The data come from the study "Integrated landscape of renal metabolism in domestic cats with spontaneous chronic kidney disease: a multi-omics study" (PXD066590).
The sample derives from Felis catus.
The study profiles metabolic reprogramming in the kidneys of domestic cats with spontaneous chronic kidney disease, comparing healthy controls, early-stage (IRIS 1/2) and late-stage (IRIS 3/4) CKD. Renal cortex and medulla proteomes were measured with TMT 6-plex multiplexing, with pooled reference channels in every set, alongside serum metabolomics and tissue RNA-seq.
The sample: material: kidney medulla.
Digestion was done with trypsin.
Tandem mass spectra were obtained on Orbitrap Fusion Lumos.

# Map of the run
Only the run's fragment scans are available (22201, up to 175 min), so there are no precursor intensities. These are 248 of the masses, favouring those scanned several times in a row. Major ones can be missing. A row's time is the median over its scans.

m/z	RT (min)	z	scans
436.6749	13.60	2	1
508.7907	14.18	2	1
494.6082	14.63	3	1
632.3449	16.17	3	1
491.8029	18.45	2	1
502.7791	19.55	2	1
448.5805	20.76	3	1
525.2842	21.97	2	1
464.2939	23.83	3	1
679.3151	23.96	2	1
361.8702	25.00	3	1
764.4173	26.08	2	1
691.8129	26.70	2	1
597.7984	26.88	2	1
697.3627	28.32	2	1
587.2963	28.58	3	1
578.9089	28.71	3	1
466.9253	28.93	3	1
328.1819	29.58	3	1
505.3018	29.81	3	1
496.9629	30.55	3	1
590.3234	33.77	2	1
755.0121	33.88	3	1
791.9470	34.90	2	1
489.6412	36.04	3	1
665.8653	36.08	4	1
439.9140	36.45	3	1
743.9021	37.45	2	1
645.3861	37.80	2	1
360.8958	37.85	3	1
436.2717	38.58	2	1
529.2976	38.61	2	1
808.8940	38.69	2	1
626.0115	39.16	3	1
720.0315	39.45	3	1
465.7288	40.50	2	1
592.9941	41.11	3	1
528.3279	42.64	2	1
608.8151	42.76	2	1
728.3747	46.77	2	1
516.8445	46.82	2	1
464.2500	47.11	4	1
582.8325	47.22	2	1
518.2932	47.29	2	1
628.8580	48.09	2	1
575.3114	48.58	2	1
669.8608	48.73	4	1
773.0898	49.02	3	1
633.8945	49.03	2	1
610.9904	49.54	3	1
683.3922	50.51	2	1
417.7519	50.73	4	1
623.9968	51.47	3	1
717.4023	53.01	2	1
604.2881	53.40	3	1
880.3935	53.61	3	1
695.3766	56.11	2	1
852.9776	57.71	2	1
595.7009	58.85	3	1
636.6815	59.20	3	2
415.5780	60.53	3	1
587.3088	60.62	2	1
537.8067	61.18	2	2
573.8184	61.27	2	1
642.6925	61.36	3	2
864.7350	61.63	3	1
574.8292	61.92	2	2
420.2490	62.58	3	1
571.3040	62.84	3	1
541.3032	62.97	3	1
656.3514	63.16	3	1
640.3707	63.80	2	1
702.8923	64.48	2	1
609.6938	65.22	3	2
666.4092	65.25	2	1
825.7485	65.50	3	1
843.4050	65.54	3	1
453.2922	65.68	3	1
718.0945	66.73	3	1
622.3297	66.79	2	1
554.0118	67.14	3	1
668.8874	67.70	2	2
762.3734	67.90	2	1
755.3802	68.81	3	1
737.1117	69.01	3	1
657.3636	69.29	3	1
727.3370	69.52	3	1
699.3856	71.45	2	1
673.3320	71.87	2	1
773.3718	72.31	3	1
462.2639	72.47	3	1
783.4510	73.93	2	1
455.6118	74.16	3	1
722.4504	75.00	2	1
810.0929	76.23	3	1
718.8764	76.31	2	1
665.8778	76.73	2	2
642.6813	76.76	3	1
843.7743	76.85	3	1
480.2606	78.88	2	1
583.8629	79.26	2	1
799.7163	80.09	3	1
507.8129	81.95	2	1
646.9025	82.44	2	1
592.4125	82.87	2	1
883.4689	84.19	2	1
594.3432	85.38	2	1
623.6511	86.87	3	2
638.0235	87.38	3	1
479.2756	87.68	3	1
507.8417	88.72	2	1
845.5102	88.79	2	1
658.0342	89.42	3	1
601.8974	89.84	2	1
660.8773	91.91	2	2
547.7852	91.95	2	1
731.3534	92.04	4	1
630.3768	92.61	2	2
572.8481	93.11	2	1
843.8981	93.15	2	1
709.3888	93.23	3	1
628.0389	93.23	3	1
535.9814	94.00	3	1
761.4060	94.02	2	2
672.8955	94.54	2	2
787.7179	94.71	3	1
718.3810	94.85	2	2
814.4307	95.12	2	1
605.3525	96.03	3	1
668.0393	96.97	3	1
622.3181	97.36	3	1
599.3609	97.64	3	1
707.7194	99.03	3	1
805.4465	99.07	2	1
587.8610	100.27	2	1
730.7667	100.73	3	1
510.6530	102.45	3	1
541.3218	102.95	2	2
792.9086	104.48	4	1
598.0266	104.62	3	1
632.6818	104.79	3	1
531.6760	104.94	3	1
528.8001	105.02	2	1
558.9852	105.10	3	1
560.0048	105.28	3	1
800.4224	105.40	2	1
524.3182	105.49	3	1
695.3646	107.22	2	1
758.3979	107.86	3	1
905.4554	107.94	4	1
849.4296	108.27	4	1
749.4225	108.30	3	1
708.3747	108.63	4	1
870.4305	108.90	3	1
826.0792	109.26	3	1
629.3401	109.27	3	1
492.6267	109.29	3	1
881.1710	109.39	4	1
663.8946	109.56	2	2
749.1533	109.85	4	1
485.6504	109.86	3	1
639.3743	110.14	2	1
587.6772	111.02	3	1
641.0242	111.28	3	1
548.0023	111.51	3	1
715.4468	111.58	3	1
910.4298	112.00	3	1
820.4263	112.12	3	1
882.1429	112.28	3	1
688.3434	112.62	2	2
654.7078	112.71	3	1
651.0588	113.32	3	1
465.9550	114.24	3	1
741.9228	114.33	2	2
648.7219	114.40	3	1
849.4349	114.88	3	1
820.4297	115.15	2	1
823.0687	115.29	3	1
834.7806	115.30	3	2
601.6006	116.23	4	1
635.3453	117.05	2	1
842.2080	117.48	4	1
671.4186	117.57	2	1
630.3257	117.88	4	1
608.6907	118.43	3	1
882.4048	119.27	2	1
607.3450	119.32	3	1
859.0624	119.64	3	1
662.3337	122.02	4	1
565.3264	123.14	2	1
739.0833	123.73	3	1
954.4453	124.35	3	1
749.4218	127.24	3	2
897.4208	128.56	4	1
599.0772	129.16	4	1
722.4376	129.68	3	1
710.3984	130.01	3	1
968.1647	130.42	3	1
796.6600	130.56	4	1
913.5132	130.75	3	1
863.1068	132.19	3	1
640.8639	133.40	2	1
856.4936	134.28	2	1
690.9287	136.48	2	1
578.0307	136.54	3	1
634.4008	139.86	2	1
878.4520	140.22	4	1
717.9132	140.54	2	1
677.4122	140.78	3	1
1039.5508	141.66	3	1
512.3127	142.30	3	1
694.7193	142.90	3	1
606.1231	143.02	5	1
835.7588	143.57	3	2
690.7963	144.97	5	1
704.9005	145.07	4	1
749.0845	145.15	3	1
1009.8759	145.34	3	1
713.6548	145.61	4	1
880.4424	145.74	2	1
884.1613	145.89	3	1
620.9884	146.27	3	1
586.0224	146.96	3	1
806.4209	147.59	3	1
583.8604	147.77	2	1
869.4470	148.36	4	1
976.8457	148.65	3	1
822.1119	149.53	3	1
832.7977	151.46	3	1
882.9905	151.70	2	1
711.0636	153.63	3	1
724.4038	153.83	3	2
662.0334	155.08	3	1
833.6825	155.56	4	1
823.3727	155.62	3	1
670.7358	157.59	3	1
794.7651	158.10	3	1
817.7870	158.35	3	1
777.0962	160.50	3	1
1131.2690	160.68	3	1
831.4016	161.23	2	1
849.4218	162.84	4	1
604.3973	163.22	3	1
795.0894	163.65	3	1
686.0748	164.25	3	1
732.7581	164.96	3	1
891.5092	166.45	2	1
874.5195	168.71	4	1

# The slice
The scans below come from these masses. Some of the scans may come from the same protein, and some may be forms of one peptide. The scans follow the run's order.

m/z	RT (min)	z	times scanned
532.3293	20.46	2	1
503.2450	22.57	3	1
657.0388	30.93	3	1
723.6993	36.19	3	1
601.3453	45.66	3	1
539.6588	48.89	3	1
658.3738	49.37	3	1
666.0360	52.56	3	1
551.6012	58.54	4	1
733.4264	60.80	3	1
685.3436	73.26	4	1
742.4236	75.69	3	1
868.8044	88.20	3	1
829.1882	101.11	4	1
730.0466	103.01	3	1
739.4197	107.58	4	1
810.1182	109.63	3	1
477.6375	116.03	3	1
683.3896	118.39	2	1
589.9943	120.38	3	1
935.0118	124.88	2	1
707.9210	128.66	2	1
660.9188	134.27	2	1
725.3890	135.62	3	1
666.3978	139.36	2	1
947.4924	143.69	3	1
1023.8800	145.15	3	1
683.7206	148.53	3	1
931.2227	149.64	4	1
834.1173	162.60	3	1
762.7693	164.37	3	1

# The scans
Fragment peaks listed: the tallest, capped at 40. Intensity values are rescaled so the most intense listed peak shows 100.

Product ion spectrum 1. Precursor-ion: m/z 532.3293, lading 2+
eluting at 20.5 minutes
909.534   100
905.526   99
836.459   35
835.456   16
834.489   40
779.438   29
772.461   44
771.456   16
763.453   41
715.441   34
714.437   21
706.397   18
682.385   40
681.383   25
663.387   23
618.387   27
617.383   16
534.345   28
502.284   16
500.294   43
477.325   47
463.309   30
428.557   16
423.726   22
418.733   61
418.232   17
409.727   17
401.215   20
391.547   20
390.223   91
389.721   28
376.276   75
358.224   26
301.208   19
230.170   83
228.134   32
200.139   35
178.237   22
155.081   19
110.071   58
Interpreted peaks: 230.170 is intact tag; 376.276 is y1; 763.453 is y6; 463.309 is y2; 301.208 is b1; 502.284 is b4
Peptide: [TMT6plex]-AGGSVSK[TMT6plex] [0.90]
Source protein: Fission, mitochondrial 1 (FIS1, A0ABI7W8W4)

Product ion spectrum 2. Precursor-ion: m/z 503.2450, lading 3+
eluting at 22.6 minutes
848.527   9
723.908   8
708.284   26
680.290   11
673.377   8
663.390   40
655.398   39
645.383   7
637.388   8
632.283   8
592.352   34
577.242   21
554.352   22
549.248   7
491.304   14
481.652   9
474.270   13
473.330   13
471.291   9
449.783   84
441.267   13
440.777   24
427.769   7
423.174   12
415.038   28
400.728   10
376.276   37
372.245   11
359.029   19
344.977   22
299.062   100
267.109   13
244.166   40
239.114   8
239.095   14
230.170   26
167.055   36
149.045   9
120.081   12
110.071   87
Interpreted peaks: 110.071 is H immonium; 663.390 is y4; 376.276 is y1; 592.352 is y3; 708.284 is b5; 230.170 is intact tag; 577.242 is b4; 491.304 is y2; 267.109 is b2; 423.174 is b6++; 120.081 is F immonium; 680.290 is a5; 400.728 is y5++; 239.114 is a2; 645.383 is y4-H2O; 549.248 is a4
Peptide: HEYFMHATDK[TMT6plex] [0.99]
Source protein: Dystroglycan 1 (DAG1, A0ABI7ZVM0)

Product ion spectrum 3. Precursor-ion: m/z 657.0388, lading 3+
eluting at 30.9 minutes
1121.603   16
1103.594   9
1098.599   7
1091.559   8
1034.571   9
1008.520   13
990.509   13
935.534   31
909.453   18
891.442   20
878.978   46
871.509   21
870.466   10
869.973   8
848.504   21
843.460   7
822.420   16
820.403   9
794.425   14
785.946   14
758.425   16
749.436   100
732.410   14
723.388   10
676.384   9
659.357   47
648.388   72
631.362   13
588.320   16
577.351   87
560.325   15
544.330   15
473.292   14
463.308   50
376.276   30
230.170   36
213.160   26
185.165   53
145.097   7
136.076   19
Interpreted peaks: 749.436 is y5; 577.351 is y3; 648.388 is y4; 185.165 is a2; 463.308 is y2; 659.357 is int(ADK[TMT6plex]D); 878.978 is y12++; 230.170 is intact tag; 935.534 is y7; 376.276 is y1; 213.160 is b2; 848.504 is y6; 871.509 is b6; 136.076 is Y immonium; 588.320 is int(DK[TMT6plex]D); 1121.603 is b8; 560.325 is y3-NH3; 544.330 is int(ADK[TMT6plex]); 732.410 is y5-NH3; 785.946 is y10++; 473.292 is int(DK[TMT6plex]); 631.362 is y4-NH3; 723.388 is int(K[TMT6plex]DYS); 870.466 is y12-NH3++; 1034.571 is b7; 1103.594 is b8-H2O; 869.973 is y12-H2O++; 843.460 is y11++; 1098.599 is y8
Peptide: IVADK[TMT6plex]DYSVTANSK[TMT6plex] [0.99]
Source protein: L-lactate dehydrogenase (LDHB, A0ABI7YQD8)

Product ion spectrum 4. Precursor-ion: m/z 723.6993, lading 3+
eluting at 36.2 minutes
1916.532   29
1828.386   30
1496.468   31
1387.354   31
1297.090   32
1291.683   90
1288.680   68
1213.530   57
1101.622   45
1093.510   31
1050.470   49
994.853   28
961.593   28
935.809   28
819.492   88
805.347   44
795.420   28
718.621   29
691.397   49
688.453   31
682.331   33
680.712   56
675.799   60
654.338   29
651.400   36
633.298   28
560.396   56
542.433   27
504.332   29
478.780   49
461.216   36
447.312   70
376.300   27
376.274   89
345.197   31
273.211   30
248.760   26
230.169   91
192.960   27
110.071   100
Interpreted peaks: 110.071 is H immonium; 230.169 is intact tag; 376.274 is y1; 819.492 is y5; 447.312 is y2; 675.799 is b10++; 1213.530 is b9; 560.396 is y3; 1050.470 is b8; 478.780 is y6++; 805.347 is b12++; 688.453 is y4
Peptide: [TMT6plex]-ETC[Carbamidomethyl]GSGTQYHMQLAK[TMT6plex] [0.99]
Source protein: Vacuolar protein-sorting-associated protein 36 (VPS36, A0ABI7Y0K7)

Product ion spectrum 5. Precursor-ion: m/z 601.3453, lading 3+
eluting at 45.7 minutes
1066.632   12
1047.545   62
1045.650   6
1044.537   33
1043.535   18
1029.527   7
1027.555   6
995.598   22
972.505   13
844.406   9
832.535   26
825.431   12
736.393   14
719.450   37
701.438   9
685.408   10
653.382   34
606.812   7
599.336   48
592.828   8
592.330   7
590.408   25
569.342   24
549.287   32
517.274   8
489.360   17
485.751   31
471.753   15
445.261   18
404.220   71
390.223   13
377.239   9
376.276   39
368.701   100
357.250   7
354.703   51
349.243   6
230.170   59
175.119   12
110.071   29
Interpreted peaks: 368.701 is b5++; 404.220 is b6++; 230.170 is intact tag; 599.336 is b4; 376.276 is y1; 719.450 is y4; 485.751 is b7++; 110.071 is H immonium; 832.535 is y5; 590.408 is y3; 995.598 is y6; 445.261 is b2; 489.360 is y2; 736.393 is b5; 1066.632 is y7; 701.438 is y4-H2O; 606.812 is b9++
Peptide: [TMT6plex]-SQPGHAYLETLK[TMT6plex] [0.99]
Source protein: Utrophin (UTRN, A0ABI7X2K6)

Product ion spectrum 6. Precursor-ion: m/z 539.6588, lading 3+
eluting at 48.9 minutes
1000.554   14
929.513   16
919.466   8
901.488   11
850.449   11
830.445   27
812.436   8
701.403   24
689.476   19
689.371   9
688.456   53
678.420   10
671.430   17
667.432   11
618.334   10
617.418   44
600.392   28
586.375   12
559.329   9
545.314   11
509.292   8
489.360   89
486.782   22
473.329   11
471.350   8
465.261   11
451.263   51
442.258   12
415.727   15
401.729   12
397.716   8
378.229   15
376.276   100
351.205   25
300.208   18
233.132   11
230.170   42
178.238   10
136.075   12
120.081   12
Interpreted peaks: 376.276 is y1; 489.360 is y2; 688.456 is y4; 617.418 is y3; 230.170 is intact tag; 600.392 is y3-NH3; 830.445 is b5; 351.205 is b4++; 701.403 is b4; 671.430 is y4-NH3; 929.513 is b6; 415.727 is b5++; 1000.554 is b7; 586.375 is b3; 465.261 is b6++; 471.350 is b2; 812.436 is b5-H2O
Peptide: LK[TMT6plex]DDEVAQLK[TMT6plex] [0.99]
Source protein: L-lactate dehydrogenase (LDHB, A0ABI7YQD8)

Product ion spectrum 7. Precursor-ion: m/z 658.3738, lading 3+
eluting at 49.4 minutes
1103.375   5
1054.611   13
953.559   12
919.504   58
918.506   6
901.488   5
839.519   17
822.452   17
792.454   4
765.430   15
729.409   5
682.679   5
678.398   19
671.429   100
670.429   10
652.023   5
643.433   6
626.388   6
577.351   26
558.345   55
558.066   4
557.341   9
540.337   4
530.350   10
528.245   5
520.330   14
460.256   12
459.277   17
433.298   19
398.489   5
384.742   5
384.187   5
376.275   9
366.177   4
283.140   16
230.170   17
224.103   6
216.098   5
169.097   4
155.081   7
Interpreted peaks: 671.429 is b5; 919.504 is y8; 558.345 is b4; 577.351 is y4; 433.298 is y2; 678.398 is y5; 822.452 is y7; 230.170 is intact tag; 839.519 is b7; 459.277 is b3; 283.140 is int(PAN); 765.430 is y6; 520.330 is y3; 1054.611 is b9; 460.256 is y8++; 953.559 is b8; 530.350 is a4; 376.275 is y1; 155.081 is int(PG); 643.433 is a5; 384.187 is int(PANT); 901.488 is y8-H2O; 216.098 is int(NT); 540.337 is b4-H2O; 169.097 is int(PA)
Peptide: [TMT6plex]-GATVLPANTPGSTGSGK[TMT6plex] [0.99]
Source protein: Oxysterol-binding protein (OSBP, A0ABI8APW9)

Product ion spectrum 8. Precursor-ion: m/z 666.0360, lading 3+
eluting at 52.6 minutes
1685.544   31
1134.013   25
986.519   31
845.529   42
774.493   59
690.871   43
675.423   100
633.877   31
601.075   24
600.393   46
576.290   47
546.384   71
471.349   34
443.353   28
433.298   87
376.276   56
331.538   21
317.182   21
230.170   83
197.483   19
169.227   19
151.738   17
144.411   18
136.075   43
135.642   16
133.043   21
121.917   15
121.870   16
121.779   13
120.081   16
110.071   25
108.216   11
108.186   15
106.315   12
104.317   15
Interpreted peaks: 675.423 is y4; 433.298 is y2; 230.170 is intact tag; 546.384 is y3; 774.493 is y5; 376.276 is y1; 576.290 is b7++; 600.393 is b3; 136.075 is Y immonium; 845.529 is y6; 471.349 is b2; 443.353 is a2; 133.043 is C(cam) immonium
Peptide: K[TMT6plex]LENC[Carbamidomethyl]NYAVELGK[TMT6plex] [0.75]; or [TMT6plex]-KLENC[Carbamidomethyl]NYAVELGK[TMT6plex] [0.15]; or K[TMT6plex]IENC[Carbamidomethyl]NYAVELGK[TMT6plex] [0.05]
Source protein: Lymphocyte cytosolic protein 1 (LCP1, A0ABI7ZKA3)

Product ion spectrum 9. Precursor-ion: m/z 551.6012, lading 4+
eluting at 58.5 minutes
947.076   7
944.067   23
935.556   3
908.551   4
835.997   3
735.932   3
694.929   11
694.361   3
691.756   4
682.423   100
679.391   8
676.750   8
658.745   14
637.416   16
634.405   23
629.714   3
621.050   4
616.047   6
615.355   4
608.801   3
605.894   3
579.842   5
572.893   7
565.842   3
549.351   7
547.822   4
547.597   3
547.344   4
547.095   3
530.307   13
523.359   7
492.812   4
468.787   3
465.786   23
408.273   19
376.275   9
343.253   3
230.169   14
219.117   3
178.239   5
Interpreted peaks: 465.786 is b4++; 408.273 is b3++; 637.416 is y7++; 230.169 is intact tag; 530.307 is b5++; 694.929 is y8++; 376.275 is y1; 679.391 is b8++; 523.359 is y5++; 572.893 is y6++; 579.842 is b6++; 621.050 is y10+++; 547.344 is p-NH3++++; 615.355 is b7++; 547.597 is p-NH3++++ isotope; 547.095 is p-H2O++++; 343.253 is b1; 735.932 is b9++
Peptide: [TMT6plex]-LK[TMT6plex]DDEVAQLK[TMT6plex]K[TMT6plex] [0.99]
Source protein: L-lactate dehydrogenase (LDHB, A0ABI7YQD8)

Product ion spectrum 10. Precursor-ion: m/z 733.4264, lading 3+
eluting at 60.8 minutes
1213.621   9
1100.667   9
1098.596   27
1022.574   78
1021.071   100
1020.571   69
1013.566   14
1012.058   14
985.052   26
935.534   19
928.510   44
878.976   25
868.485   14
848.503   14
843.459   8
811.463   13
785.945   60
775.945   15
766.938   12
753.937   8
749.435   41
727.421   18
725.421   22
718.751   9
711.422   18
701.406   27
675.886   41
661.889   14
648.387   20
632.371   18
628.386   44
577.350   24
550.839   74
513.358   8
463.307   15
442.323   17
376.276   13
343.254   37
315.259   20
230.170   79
Compared with scan 3, this peptide measures about 229.16 Da heavier. Recurring here: scan 3's y4, y5, y6, y7, y8, y10++, y11++ and y12++. Moved by the same mass: scan 3's b2 to 442.323, b6 to 1100.667.
Interpreted peaks: 230.170 is intact tag; 550.839 is b6++; 785.945 is y10++; 628.386 is b4; 928.510 is y13++; 749.435 is y5; 675.886 is b8++; 343.254 is b1; 1098.596 is y8; 878.976 is y12++; 577.350 is y3; 725.421 is b9++; 315.259 is a1; 648.387 is y4; 935.534 is y7; 632.371 is b7++; 727.421 is p-H2O+++; 442.323 is b2; 463.307 is y2; 775.945 is b10++; 848.503 is y6; 868.485 is b12++; 376.276 is y1; 811.463 is b11++; 766.938 is b10-H2O++; 1100.667 is b6; 1213.621 is y9; 513.358 is b3; 843.459 is y11++
Peptide: [TMT6plex]-IVADK[TMT6plex]DYSVTANSK[TMT6plex] [0.99]
Source protein: L-lactate dehydrogenase (LDHB, A0ABI7YQD8)

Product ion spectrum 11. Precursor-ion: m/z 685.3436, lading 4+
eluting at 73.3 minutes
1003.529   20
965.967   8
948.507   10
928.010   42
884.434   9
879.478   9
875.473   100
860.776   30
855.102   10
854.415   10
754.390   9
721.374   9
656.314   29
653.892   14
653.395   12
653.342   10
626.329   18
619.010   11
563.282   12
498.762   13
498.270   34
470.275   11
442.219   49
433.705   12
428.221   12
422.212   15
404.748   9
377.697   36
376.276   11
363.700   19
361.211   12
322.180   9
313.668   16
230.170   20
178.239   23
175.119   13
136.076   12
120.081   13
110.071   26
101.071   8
Interpreted peaks: 875.473 is y8; 442.219 is b5++; 377.697 is b4++; 498.270 is b2; 656.314 is b9++; 110.071 is H immonium; 1003.529 is y9; 230.170 is intact tag; 626.329 is b3; 313.668 is b3++; 120.081 is F immonium; 175.119 is y1; 498.762 is b6++; 433.705 is b5-NH3++; 361.211 is b1; 563.282 is b7++; 470.275 is a2; 754.390 is b4; 101.071 is Q immonium
Peptide: [TMT6plex]-MHQQELEEGISSHQPSFAALNR [0.99]
Source protein: Utrophin (UTRN, A0ABI7X2K6)

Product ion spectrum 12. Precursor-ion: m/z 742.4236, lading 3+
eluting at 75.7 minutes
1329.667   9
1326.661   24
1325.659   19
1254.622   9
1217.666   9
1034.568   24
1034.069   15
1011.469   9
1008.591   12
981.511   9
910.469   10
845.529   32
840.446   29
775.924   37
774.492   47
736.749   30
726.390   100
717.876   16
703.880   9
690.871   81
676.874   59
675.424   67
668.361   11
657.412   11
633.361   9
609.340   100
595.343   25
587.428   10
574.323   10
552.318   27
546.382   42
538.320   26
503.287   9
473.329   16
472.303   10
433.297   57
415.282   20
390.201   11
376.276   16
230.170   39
Interpreted peaks: 609.340 is b6++; 726.390 is b8++; 690.871 is b7++; 675.424 is y4; 433.297 is y2; 774.492 is y5; 546.382 is y3; 230.170 is intact tag; 775.924 is b9++; 845.529 is y6; 736.749 is p-NH3+++; 840.446 is b10++; 552.318 is b5++; 415.282 is b3++; 376.276 is y1; 717.876 is b8-NH3++; 1008.591 is y7; 657.412 is y4-H2O; 472.303 is b4++; 587.428 is b1; 1217.666 is b6
Peptide: [TMT6plex]-K[TMT6plex]LENC[Carbamidomethyl]NYAVELGK[TMT6plex] [0.70]; or [TMT6plex]-K[TMT6plex]IENC[Carbamidomethyl]NYAVELGK[TMT6plex] [0.25]
Source protein: Lymphocyte cytosolic protein 1 (LCP1, A0ABI7ZKA3)

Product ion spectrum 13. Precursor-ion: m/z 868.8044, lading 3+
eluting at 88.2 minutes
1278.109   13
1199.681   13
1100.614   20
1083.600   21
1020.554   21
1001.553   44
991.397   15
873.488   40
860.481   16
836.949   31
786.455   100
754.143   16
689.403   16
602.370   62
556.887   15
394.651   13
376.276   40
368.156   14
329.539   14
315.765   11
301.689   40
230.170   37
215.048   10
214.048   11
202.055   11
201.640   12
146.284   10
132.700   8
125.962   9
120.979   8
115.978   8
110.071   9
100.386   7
Interpreted peaks: 786.455 is y5; 602.370 is y3; 1001.553 is b9; 376.276 is y1; 873.488 is y6; 301.689 is y3++; 230.170 is intact tag; 1083.600 is b10-NH3; 1020.554 is y7; 1100.614 is b10; 689.403 is y4; 1199.681 is b11; 110.071 is H immonium
Peptide: QVIHPNQIAVVQEQFSPSPEK[TMT6plex] [0.90]
Source protein: Citramalyl-CoA lyase (CLYBL, A0ABI7WN51)

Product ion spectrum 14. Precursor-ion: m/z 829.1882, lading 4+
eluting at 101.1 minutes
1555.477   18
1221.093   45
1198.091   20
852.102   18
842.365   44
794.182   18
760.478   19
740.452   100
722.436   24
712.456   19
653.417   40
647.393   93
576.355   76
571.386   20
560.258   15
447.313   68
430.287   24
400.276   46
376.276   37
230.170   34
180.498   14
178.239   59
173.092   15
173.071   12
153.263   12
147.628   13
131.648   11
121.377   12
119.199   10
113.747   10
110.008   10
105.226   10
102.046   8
Interpreted peaks: 740.452 is b6; 647.393 is y4; 576.355 is y3; 447.313 is y2; 400.276 is b2; 1221.093 is b22++; 653.417 is b5; 376.276 is y1; 230.170 is intact tag; 722.436 is b6-H2O; 430.287 is y2-NH3; 712.456 is a6; 760.478 is y5; 560.258 is int(PHHTS)
Peptide: [TMT6plex]-GLPVGSPPDSVVSPHHTSEDSELIAEAK[TMT6plex] [0.90]
Source protein: Utrophin (UTRN, A0ABI7X2K6)

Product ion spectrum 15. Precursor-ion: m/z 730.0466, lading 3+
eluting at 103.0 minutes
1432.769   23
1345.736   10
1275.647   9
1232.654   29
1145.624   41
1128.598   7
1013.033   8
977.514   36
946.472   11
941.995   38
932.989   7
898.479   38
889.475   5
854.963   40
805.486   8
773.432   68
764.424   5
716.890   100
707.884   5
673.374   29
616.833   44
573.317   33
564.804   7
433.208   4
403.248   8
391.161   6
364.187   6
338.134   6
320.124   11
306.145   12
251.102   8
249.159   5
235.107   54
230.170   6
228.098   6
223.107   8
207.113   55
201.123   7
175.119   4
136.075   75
Interpreted peaks: 716.890 is y10++; 136.075 is Y immonium; 773.432 is y11++; 207.113 is a2; 235.107 is b2; 616.833 is y8++; 1145.624 is y7; 854.963 is y12++; 941.995 is y14++; 898.479 is y13++; 977.514 is y15++; 573.317 is y7++; 1232.654 is y8; 673.374 is y9++; 1432.769 is y10; 306.145 is b3; 320.124 is int(SSY-H2O); 1345.736 is y9; 805.486 is y4; 251.102 is int(SY); 223.107 is int(SY-CO); 403.248 is y4++; 1013.033 is y16++; 564.804 is y7-NH3++; 1128.598 is y7-NH3; 932.989 is y14-H2O++; 201.123 is int(LS); 230.170 is intact tag; 338.134 is int(SSY); 364.187 is int(SYL); 889.475 is y13-H2O++; 764.424 is y11-H2O++; 707.884 is y10-H2O++; 175.119 is y1
Peptide: YAASSYLSLSPNEWK[TMT6plex]SR [0.99]
Source protein: Ig-like domain-containing protein (A0ABI7XR57)

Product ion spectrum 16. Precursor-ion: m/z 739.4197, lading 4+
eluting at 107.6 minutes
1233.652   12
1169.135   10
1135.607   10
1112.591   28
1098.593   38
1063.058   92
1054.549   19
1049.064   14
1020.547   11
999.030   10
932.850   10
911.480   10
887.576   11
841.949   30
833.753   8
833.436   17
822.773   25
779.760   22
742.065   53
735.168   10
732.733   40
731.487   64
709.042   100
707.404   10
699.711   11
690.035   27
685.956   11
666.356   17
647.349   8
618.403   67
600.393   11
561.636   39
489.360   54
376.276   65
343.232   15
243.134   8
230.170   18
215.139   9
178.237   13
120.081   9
Interpreted peaks: 709.042 is b18+++; 1063.058 is b18++; 618.403 is y3; 376.276 is y1; 731.487 is y4; 489.360 is y2; 742.065 is b19+++; 561.636 is b12+++; 841.949 is b12++; 1112.591 is b19++; 690.035 is b17+++; 822.773 is b21+++; 779.760 is b20+++; 1054.549 is b18-NH3++; 230.170 is intact tag; 666.356 is b16+++; 833.436 is b12-NH3++; 343.232 is b4++; 1233.652 is b21++; 600.393 is y3-H2O; 887.576 is y6; 1169.135 is b20++; 1135.607 is y19++; 999.030 is b16++; 911.480 is b14-NH3++; 735.168 is p-NH3++++; 215.139 is int(EL-CO); 647.349 is b15+++; 243.134 is int(EL)
Peptide: [TMT6plex]-IVSRPEELREEDVGTGAGVLEIK[TMT6plex] [0.90]
Source protein: T-complex protein 1 subunit gamma (CCT3, A0ABI7XF76)

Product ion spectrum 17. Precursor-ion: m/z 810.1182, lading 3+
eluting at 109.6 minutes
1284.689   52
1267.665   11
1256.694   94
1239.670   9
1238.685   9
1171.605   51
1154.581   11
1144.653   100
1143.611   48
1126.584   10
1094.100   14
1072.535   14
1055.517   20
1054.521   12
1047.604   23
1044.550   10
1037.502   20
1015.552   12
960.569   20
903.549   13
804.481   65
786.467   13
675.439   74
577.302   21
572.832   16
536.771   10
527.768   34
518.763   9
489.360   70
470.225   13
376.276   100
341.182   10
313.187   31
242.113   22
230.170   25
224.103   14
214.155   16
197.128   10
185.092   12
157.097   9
Interpreted peaks: 376.276 is y1; 1144.653 is y8; 1256.694 is a13; 675.439 is y3; 489.360 is y2; 804.481 is y4; 1284.689 is b13; 1171.605 is b12; 1143.611 is a12; 527.768 is b11-H2O++; 230.170 is intact tag; 1047.604 is y7; 242.113 is int(PSG); 577.302 is b12-H2O++; 1055.517 is b11-NH3; 960.569 is y6; 214.155 is a2; 572.832 is y8++; 1072.535 is b11; 224.103 is int(PSG-H2O); 1094.100 is y19++; 470.225 is int(PSGVE); 786.467 is y4-H2O; 903.549 is y5; 185.092 is int(PS); 1054.521 is b11-H2O; 1267.665 is b13-NH3; 1154.581 is b12-NH3; 536.771 is b11++; 341.182 is int(PSGV); 157.097 is int(GV)
Peptide: QLSSSGRPTASVIPSGVEWIK[TMT6plex] [0.99]
Source protein: FAD/NAD(P)-binding domain-containing protein (CBLIF, A0ABI7X8H4)

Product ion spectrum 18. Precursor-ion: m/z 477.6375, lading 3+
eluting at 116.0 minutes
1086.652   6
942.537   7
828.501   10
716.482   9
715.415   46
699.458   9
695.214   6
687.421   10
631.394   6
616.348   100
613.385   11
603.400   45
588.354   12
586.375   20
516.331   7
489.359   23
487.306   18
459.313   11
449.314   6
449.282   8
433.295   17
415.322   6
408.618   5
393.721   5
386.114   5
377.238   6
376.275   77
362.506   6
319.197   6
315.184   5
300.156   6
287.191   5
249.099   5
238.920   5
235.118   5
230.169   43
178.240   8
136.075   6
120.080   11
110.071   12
Interpreted peaks: 616.348 is b4; 376.275 is y1; 715.415 is b5; 603.400 is y3; 230.169 is intact tag; 489.359 is y2; 586.375 is y3-NH3; 487.306 is b3; 588.354 is a4; 459.313 is a3; 687.421 is a5; 828.501 is b6; 716.482 is y4; 699.458 is y4-NH3; 942.537 is b7; 287.191 is b1
Peptide: [TMT6plex]-GSLEVLNLK[TMT6plex] [0.99]
Source protein: Ribosome maturation protein SBDS (SBDS, A0ABI7XM75)

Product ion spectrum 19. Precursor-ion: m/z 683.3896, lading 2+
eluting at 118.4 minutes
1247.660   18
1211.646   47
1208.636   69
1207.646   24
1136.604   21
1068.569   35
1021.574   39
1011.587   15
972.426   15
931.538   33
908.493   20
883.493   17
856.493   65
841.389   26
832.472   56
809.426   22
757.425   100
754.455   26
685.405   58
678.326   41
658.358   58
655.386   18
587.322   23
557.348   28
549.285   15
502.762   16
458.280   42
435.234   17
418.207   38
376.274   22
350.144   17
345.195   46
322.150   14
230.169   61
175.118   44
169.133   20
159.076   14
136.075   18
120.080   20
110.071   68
Interpreted peaks: 230.169 is intact tag; 685.405 is b4; 832.472 is b5; 345.195 is b1; 175.118 is y1; 458.280 is b2; 1021.574 is y8; 418.207 is y3-NH3; 931.538 is b6; 557.348 is b3; 809.426 is y6; 908.493 is y7; 120.080 is F immonium; 136.075 is Y immonium; 435.234 is y3
Peptide: [TMT6plex]-DIVQFVPYR [0.99]
Source protein: C2 domain-containing protein (CPNE1, A0ABI7ZVQ2)

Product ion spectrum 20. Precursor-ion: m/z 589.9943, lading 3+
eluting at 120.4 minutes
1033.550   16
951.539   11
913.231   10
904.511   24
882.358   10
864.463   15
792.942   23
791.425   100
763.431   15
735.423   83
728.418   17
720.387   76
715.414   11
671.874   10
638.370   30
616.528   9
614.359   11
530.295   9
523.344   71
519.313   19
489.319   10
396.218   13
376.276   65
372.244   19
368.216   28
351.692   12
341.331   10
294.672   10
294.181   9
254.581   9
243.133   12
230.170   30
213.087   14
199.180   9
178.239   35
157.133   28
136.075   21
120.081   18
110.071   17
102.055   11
Interpreted peaks: 791.425 is b6; 735.423 is y4; 720.387 is b5; 523.344 is y2; 376.276 is y1; 638.370 is y3; 230.170 is intact tag; 368.216 is y4++; 904.511 is b7; 519.313 is b3; 372.244 is b2; 120.081 is F immonium; 1033.550 is b8; 864.463 is y5; 763.431 is a6; 213.087 is int(PD); 243.133 is int(LE); 102.055 is E immonium
Peptide: [TMT6plex]-AAFSNALEPDFK[TMT6plex] [0.99]
Source protein: Dystroglycan 1 (DAG1, A0ABI7ZVM0)

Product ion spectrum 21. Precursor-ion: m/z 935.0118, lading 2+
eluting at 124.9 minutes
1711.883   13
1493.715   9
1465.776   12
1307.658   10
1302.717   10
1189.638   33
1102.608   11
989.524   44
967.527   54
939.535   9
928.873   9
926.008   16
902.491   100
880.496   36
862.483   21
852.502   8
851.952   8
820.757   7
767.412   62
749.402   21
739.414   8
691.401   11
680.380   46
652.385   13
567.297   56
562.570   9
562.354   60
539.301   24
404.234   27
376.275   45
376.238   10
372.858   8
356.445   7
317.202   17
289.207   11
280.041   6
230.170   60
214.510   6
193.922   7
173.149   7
Interpreted peaks: 902.491 is y5; 767.412 is b5; 230.170 is intact tag; 562.354 is y2; 567.297 is b3; 967.527 is b7; 680.380 is b4; 376.275 is y1; 989.524 is y6; 880.496 is b6; 1189.638 is y8; 404.234 is b2; 539.301 is a3; 749.402 is b5-H2O; 862.483 is b6-H2O; 317.202 is b1; 926.008 is p-H2O++; 652.385 is a4; 1465.776 is y10; 691.401 is y3; 289.207 is a1; 1102.608 is y7; 1302.717 is y9; 376.238 is a2; 1307.658 is b10; 939.535 is a7; 852.502 is a6; 739.414 is a5
Peptide: [TMT6plex]-SSYLSLSPNEWK[TMT6plex] [0.99]
Source protein: Ig-like domain-containing protein (A0ABI7XR57)

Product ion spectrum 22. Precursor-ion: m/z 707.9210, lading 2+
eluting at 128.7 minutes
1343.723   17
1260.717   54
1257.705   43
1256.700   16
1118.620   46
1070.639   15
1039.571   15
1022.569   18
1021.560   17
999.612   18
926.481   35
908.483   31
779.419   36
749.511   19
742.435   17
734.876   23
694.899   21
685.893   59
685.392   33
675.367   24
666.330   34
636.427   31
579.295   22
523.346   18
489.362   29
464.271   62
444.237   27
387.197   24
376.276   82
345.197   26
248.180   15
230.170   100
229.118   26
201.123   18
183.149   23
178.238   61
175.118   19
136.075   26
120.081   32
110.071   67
Interpreted peaks: 230.170 is intact tag; 376.276 is y1; 779.419 is b5; 926.481 is b6; 666.330 is b4; 120.081 is F immonium; 636.427 is y3; 908.483 is b6-H2O; 489.362 is y2; 345.197 is b1; 136.075 is Y immonium; 579.295 is b3; 749.511 is y4; 1022.569 is b7-H2O isotope; 999.612 is y6; 1021.560 is b7-H2O; 1070.639 is y7; 1039.571 is b7
Peptide: [TMT6plex]-DAYSIFLK[TMT6plex] [0.99]
Source protein: PROP1-like PPR domain-containing protein (LRPPRC, A0ABI7XU63)

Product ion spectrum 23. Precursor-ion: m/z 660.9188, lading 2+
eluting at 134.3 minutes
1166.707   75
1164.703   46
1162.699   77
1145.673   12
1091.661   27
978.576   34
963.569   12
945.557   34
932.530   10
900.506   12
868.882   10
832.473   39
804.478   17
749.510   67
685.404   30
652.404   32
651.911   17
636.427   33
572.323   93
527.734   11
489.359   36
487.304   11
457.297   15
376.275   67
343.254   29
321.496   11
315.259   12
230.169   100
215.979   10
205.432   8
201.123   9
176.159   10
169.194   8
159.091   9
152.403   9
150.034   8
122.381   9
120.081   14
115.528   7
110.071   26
Interpreted peaks: 230.169 is intact tag; 572.323 is b3; 376.275 is y1; 749.510 is y4; 832.473 is b5; 489.359 is y2; 945.557 is b6; 978.576 is y6; 636.427 is y3; 652.404 is p-NH3++; 685.404 is b4; 343.254 is b1; 651.911 is p-H2O++; 804.478 is a5; 457.297 is b2; 120.081 is F immonium; 315.259 is a1
Peptide: [TMT6plex]-LNDLFLK[TMT6plex] [0.98]
Source protein: PROP1-like PPR domain-containing protein (LRPPRC, A0ABI7XU63)

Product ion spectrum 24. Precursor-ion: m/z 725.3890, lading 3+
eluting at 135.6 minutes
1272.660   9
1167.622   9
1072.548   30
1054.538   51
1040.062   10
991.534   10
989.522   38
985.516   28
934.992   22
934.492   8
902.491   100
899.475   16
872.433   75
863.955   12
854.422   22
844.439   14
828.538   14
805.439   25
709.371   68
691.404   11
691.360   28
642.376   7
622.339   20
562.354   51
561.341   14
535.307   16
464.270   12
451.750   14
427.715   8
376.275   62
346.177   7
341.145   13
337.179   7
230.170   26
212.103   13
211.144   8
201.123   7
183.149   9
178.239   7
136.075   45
Compared with scan 21, this peptide measures about 305.14 Da heavier. The peaks in common include scan 21's y1, y2, y5 and y6. Moved by the same mass: that scan's b1 to 622.339 (b4 here), b2 to 709.371 (b5 here), b3 to 872.433 (b6 here), b4 to 985.516 (b7 here), b5 to 1072.548 (b8 here).
Interpreted peaks: 902.491 is y5; 872.433 is b6; 709.371 is b5; 376.275 is y1; 1054.538 is b8-H2O; 562.354 is y2; 136.075 is Y immonium; 989.522 is y6; 1072.548 is b8; 985.516 is b7; 691.360 is b5-H2O; 230.170 is intact tag; 805.439 is y4; 854.422 is b6-H2O; 622.339 is b4; 535.307 is b3; 451.750 is y5++; 844.439 is a6; 341.145 is int(PNE); 212.103 is int(PN); 464.270 is b2; 1272.660 is b10; 1167.622 is b9-H2O; 201.123 is int(LS)
Peptide: [TMT6plex]-YAASSYLSLSPNEWK[TMT6plex] [0.99]
Source protein: Ig-like domain-containing protein (A0ABI7XR57)

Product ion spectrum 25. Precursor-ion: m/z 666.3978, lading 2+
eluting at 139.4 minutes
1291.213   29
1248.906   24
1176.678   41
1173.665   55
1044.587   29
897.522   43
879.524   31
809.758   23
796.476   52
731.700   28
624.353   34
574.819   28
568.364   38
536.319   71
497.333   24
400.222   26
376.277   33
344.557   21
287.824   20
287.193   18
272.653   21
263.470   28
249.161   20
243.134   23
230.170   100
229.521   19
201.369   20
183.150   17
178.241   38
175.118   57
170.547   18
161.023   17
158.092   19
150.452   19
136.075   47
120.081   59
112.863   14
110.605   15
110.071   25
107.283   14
Interpreted peaks: 230.170 is intact tag; 536.319 is y4; 120.081 is F immonium; 175.118 is y1; 796.476 is b6; 897.522 is b7; 568.364 is b4; 1044.587 is b8; 497.333 is b3; 158.092 is y1-NH3; 287.193 is b1
Peptide: [TMT6plex]-GPLALDTFLR [0.99]
Source protein: Extracellular calcium-sensing receptor (CASR, A0ABI7YY68)

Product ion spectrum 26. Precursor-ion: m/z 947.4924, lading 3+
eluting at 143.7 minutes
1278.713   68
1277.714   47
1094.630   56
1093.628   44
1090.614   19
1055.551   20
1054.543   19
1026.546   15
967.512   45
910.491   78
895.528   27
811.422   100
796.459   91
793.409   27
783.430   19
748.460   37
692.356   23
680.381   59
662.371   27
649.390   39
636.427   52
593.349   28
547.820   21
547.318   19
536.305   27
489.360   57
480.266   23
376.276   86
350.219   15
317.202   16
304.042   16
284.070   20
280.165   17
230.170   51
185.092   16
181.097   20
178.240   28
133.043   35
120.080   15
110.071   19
Interpreted peaks: 376.276 is y1; 230.170 is intact tag; 649.390 is y3; 748.460 is y4; 133.043 is C(cam) immonium; 536.305 is y2; 692.356 is b6; 110.071 is H immonium; 1090.614 is y8; 120.080 is F immonium; 350.219 is b3
Peptide: HVIPMNPNTNDLFSAVGDGIVLC[Carbamidomethyl]K[TMT6plex] [0.90]
Source protein: Lymphocyte cytosolic protein 1 (LCP1, A0ABI7ZKA3)

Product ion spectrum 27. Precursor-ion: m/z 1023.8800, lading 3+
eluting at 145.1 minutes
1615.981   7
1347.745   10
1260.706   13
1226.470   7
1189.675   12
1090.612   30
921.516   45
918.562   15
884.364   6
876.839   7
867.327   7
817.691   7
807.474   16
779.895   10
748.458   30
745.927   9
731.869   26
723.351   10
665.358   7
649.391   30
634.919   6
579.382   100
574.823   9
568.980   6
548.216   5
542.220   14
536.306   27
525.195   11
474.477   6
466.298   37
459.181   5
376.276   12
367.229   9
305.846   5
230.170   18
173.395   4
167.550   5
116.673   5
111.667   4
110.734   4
Compared with scan 26, this peptide measures about 229.16 Da heavier. Recurring here: scan 26's y1, y2, y3, y4 and y8. Shifted by that mass: that scan's b3 to 579.382, b6 to 921.516.
Interpreted peaks: 579.382 is b3; 921.516 is b6; 466.298 is b2; 1090.612 is y8; 649.391 is y3; 748.458 is y4; 536.306 is y2; 731.869 is b11++; 230.170 is intact tag; 807.474 is b5; 918.562 is y6; 542.220 is int(PNTND); 1260.706 is y10; 376.276 is y1; 1189.675 is y9; 779.895 is b12-NH3++; 1347.745 is y11; 723.351 is b11-NH3++; 367.229 is b1
Peptide: [TMT6plex]-HVIPMNPNTNDLFSAVGDGIVLC[Carbamidomethyl]K[TMT6plex] [0.99]
Source protein: Lymphocyte cytosolic protein 1 (LCP1, A0ABI7ZKA3)

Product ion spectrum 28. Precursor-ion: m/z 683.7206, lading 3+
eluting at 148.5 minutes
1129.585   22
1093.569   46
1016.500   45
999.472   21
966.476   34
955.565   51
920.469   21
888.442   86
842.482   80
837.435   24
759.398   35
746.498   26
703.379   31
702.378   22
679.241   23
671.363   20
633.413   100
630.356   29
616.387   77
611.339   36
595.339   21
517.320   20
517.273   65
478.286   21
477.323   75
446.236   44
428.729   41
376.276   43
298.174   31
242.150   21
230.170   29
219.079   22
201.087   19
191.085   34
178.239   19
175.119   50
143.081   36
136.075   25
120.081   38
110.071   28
Interpreted peaks: 633.413 is y4; 842.482 is b6; 616.387 is b4; 477.323 is y2; 955.565 is b7; 376.276 is y1; 230.170 is intact tag; 746.498 is y5; 595.339 is y9-H2O++; 517.320 is b3
Peptide: [TMT6plex]-SISVPELMGC[Carbamidomethyl]LGVTK[TMT6plex] [0.99]
Source protein: SPARC related modular calcium binding 2 (SMOC2, A0ABI7Y763)

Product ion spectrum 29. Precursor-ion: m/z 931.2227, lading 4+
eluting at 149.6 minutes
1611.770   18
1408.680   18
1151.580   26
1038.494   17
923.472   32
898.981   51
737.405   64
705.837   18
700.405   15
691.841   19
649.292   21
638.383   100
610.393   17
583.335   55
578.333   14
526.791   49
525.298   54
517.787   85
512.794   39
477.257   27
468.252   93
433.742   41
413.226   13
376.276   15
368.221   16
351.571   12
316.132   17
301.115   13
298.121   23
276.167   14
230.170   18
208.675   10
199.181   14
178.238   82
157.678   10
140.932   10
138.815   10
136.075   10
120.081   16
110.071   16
Interpreted peaks: 638.383 is b4; 468.252 is b7-H2O++; 517.787 is b8-H2O++; 737.405 is y7; 583.335 is b9++; 525.298 is b3; 526.791 is b8++; 433.742 is b6++; 923.472 is y9; 477.257 is b7++; 1151.580 is y11; 298.121 is int(PMS-H2O); 230.170 is intact tag; 1408.680 is y13; 316.132 is int(PMS); 1038.494 is y10; 120.081 is F immonium; 368.221 is b5++; 110.071 is H immonium; 276.167 is y2; 301.115 is int(GGAD); 413.226 is y3
Peptide: [TMT6plex]-ASHLPMSVIIVGVGGADFEAMEQLDADGGPLHTR at M+2 [0.85]
Source protein: C2 domain-containing protein (CPNE1, A0ABI7ZVQ2)

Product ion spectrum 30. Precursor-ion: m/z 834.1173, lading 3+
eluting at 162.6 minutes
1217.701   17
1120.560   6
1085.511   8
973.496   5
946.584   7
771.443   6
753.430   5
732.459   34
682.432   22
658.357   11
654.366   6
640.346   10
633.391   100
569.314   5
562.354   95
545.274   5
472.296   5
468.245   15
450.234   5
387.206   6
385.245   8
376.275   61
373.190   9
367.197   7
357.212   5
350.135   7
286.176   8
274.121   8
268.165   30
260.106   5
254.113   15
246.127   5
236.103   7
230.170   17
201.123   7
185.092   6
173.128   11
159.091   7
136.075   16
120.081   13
Interpreted peaks: 633.391 is y3; 562.354 is y2; 376.275 is y1; 732.459 is y4; 268.165 is b3-H2O; 1217.701 is y9; 230.170 is intact tag; 136.075 is Y immonium; 120.081 is F immonium; 173.128 is int(IS-CO); 658.357 is b6; 640.346 is b6-H2O; 373.190 is int(LVC[Carbamidomethyl]); 385.245 is b4; 286.176 is b3; 274.121 is int(C[Carbamidomethyl]L); 946.584 is y6; 159.091 is W immonium; 350.135 is int(SDF); 201.123 is int(IS); 387.206 is int(C[Carbamidomethyl]LI); 185.092 is int(PS); 1120.560 is b10; 771.443 is b7; 973.496 is b9; 260.106 is int(VC[Carbamidomethyl]); 753.430 is b7-H2O; 545.274 is b5; 246.127 is int(C[Carbamidomethyl]L-CO)
Peptide: ATLVC[Carbamidomethyl]LISDFYPSSLTVAWK[TMT6plex] [0.99]
Source protein: a variant or close relative of Ig-like domain-containing protein (A0ABI7XR57)

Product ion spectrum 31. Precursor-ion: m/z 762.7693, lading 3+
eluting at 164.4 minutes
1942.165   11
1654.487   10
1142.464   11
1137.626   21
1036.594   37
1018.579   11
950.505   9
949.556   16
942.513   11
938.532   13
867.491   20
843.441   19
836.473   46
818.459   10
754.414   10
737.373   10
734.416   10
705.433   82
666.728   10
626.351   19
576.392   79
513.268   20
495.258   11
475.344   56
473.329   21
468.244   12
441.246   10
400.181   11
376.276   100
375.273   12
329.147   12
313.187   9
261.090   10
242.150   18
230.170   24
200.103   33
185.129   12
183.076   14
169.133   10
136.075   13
Interpreted peaks: 376.276 is y1; 705.433 is y4; 576.392 is y3; 475.344 is y2; 836.473 is y5; 1036.594 is y7; 200.103 is b2; 230.170 is intact tag; 1137.626 is b11; 513.268 is b5; 867.491 is b8; 626.351 is b6; 242.150 is int(LQ); 949.556 is y6; 183.076 is b2-NH3; 938.532 is b9; 329.147 is b3; 185.129 is int(AL); 495.258 is b5-H2O; 1018.579 is y7-H2O; 400.181 is b4; 261.090 is int(ME); 441.246 is int(QLAQ); 754.414 is b7; 737.373 is b7-NH3; 818.459 is y5-H2O; 313.187 is int(QLA)
Peptide: AQEALLQLAQALSLMETVK[TMT6plex] [0.99]
Source protein: Perilipin (PLIN3, A0ABI8AS21)

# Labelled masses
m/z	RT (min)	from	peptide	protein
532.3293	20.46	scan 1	[TMT6plex]-AGGSVSK[TMT6plex]	FIS1
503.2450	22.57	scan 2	HEYFMHATDK[TMT6plex]	DAG1
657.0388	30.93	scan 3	IVADK[TMT6plex]DYSVTANSK[TMT6plex]	LDHB
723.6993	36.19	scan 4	[TMT6plex]-ETC[Carbamidomethyl]GSGTQYHMQLAK[TMT6plex]	VPS36
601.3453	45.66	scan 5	[TMT6plex]-SQPGHAYLETLK[TMT6plex]	UTRN
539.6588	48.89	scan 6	LK[TMT6plex]DDEVAQLK[TMT6plex]	LDHB
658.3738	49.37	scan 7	[TMT6plex]-GATVLPANTPGSTGSGK[TMT6plex]	OSBP
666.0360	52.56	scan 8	K[TMT6plex]LENC[Carbamidomethyl]NYAVELGK[TMT6plex] (site uncertain)	LCP1
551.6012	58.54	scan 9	[TMT6plex]-LK[TMT6plex]DDEVAQLK[TMT6plex]K[TMT6plex]	LDHB
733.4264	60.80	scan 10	[TMT6plex]-IVADK[TMT6plex]DYSVTANSK[TMT6plex]	LDHB
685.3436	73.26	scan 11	[TMT6plex]-MHQQELEEGISSHQPSFAALNR	UTRN
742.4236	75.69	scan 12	[TMT6plex]-K[TMT6plex]LENC[Carbamidomethyl]NYAVELGK[TMT6plex] (I or L uncertain)	LCP1
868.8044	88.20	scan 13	QVIHPNQIAVVQEQFSPSPEK[TMT6plex]	CLYBL
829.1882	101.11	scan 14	[TMT6plex]-GLPVGSPPDSVVSPHHTSEDSELIAEAK[TMT6plex]	UTRN
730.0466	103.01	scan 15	YAASSYLSLSPNEWK[TMT6plex]SR	Ig-like domain-containing protein (A0ABI7XR57)
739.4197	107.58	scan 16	[TMT6plex]-IVSRPEELREEDVGTGAGVLEIK[TMT6plex]	CCT3
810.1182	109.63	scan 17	QLSSSGRPTASVIPSGVEWIK[TMT6plex]	CBLIF
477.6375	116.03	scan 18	[TMT6plex]-GSLEVLNLK[TMT6plex]	SBDS
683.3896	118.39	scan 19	[TMT6plex]-DIVQFVPYR	CPNE1
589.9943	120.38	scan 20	[TMT6plex]-AAFSNALEPDFK[TMT6plex]	DAG1
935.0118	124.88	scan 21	[TMT6plex]-SSYLSLSPNEWK[TMT6plex]	Ig-like domain-containing protein (A0ABI7XR57)
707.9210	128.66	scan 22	[TMT6plex]-DAYSIFLK[TMT6plex]	LRPPRC
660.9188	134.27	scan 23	[TMT6plex]-LNDLFLK[TMT6plex]	LRPPRC
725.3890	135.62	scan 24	[TMT6plex]-YAASSYLSLSPNEWK[TMT6plex]	Ig-like domain-containing protein (A0ABI7XR57)
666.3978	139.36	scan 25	[TMT6plex]-GPLALDTFLR	CASR
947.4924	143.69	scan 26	HVIPMNPNTNDLFSAVGDGIVLC[Carbamidomethyl]K[TMT6plex]	LCP1
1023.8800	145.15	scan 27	[TMT6plex]-HVIPMNPNTNDLFSAVGDGIVLC[Carbamidomethyl]K[TMT6plex]	LCP1
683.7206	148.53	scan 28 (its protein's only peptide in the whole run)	[TMT6plex]-SISVPELMGC[Carbamidomethyl]LGVTK[TMT6plex]	SMOC2 (rests on one peptide)
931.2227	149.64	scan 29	[TMT6plex]-ASHLPMSVIIVGVGGADFEAMEQLDADGGPLHTR at M+2	CPNE1
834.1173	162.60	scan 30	ATLVC[Carbamidomethyl]LISDFYPSSLTVAWK[TMT6plex]	a variant or close relative of Ig-like domain-containing protein (A0ABI7XR57)
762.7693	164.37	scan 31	AQEALLQLAQALSLMETVK[TMT6plex]	PLIN3

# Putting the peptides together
- Scans 2 and 20: 2 peptides of Dystroglycan 1 (DAG1, A0ABI7ZVM0). These scans cover residues 570-579 and 687-698 of its 892 residues.
- Scans 3, 6, 9 and 10: 3 peptides of L-lactate dehydrogenase (LDHB, A0ABI7YQD8). These scans cover residues 95-108 and 326-336 of its 351 residues.
- Scans 5, 11 and 14: 3 peptides of Utrophin (UTRN, A0ABI7X2K6). These scans cover residues 909-920, 2020-2041 and 3296-3323 of its 3436 residues.
- Scans 8, 12, 26 and 27: 2 peptides of Lymphocyte cytosolic protein 1 (LCP1, A0ABI7ZKA3). These scans cover residues 266-289 and 580-592 of its 751 residues.
- Scans 15, 21, 24 and 30: 4 peptides of Ig-like domain-containing protein (A0ABI7XR57) or of its close relatives.
- Scans 19 and 29: 2 peptides of C2 domain-containing protein (CPNE1, A0ABI7ZVQ2). These scans cover residues 519-552 and 560-568 of its 618 residues.
- Scans 22 and 23: 2 peptides of PROP1-like PPR domain-containing protein (LRPPRC, A0ABI7XU63). These scans cover residues 1060-1067 and 1361-1367 of its 1404 residues.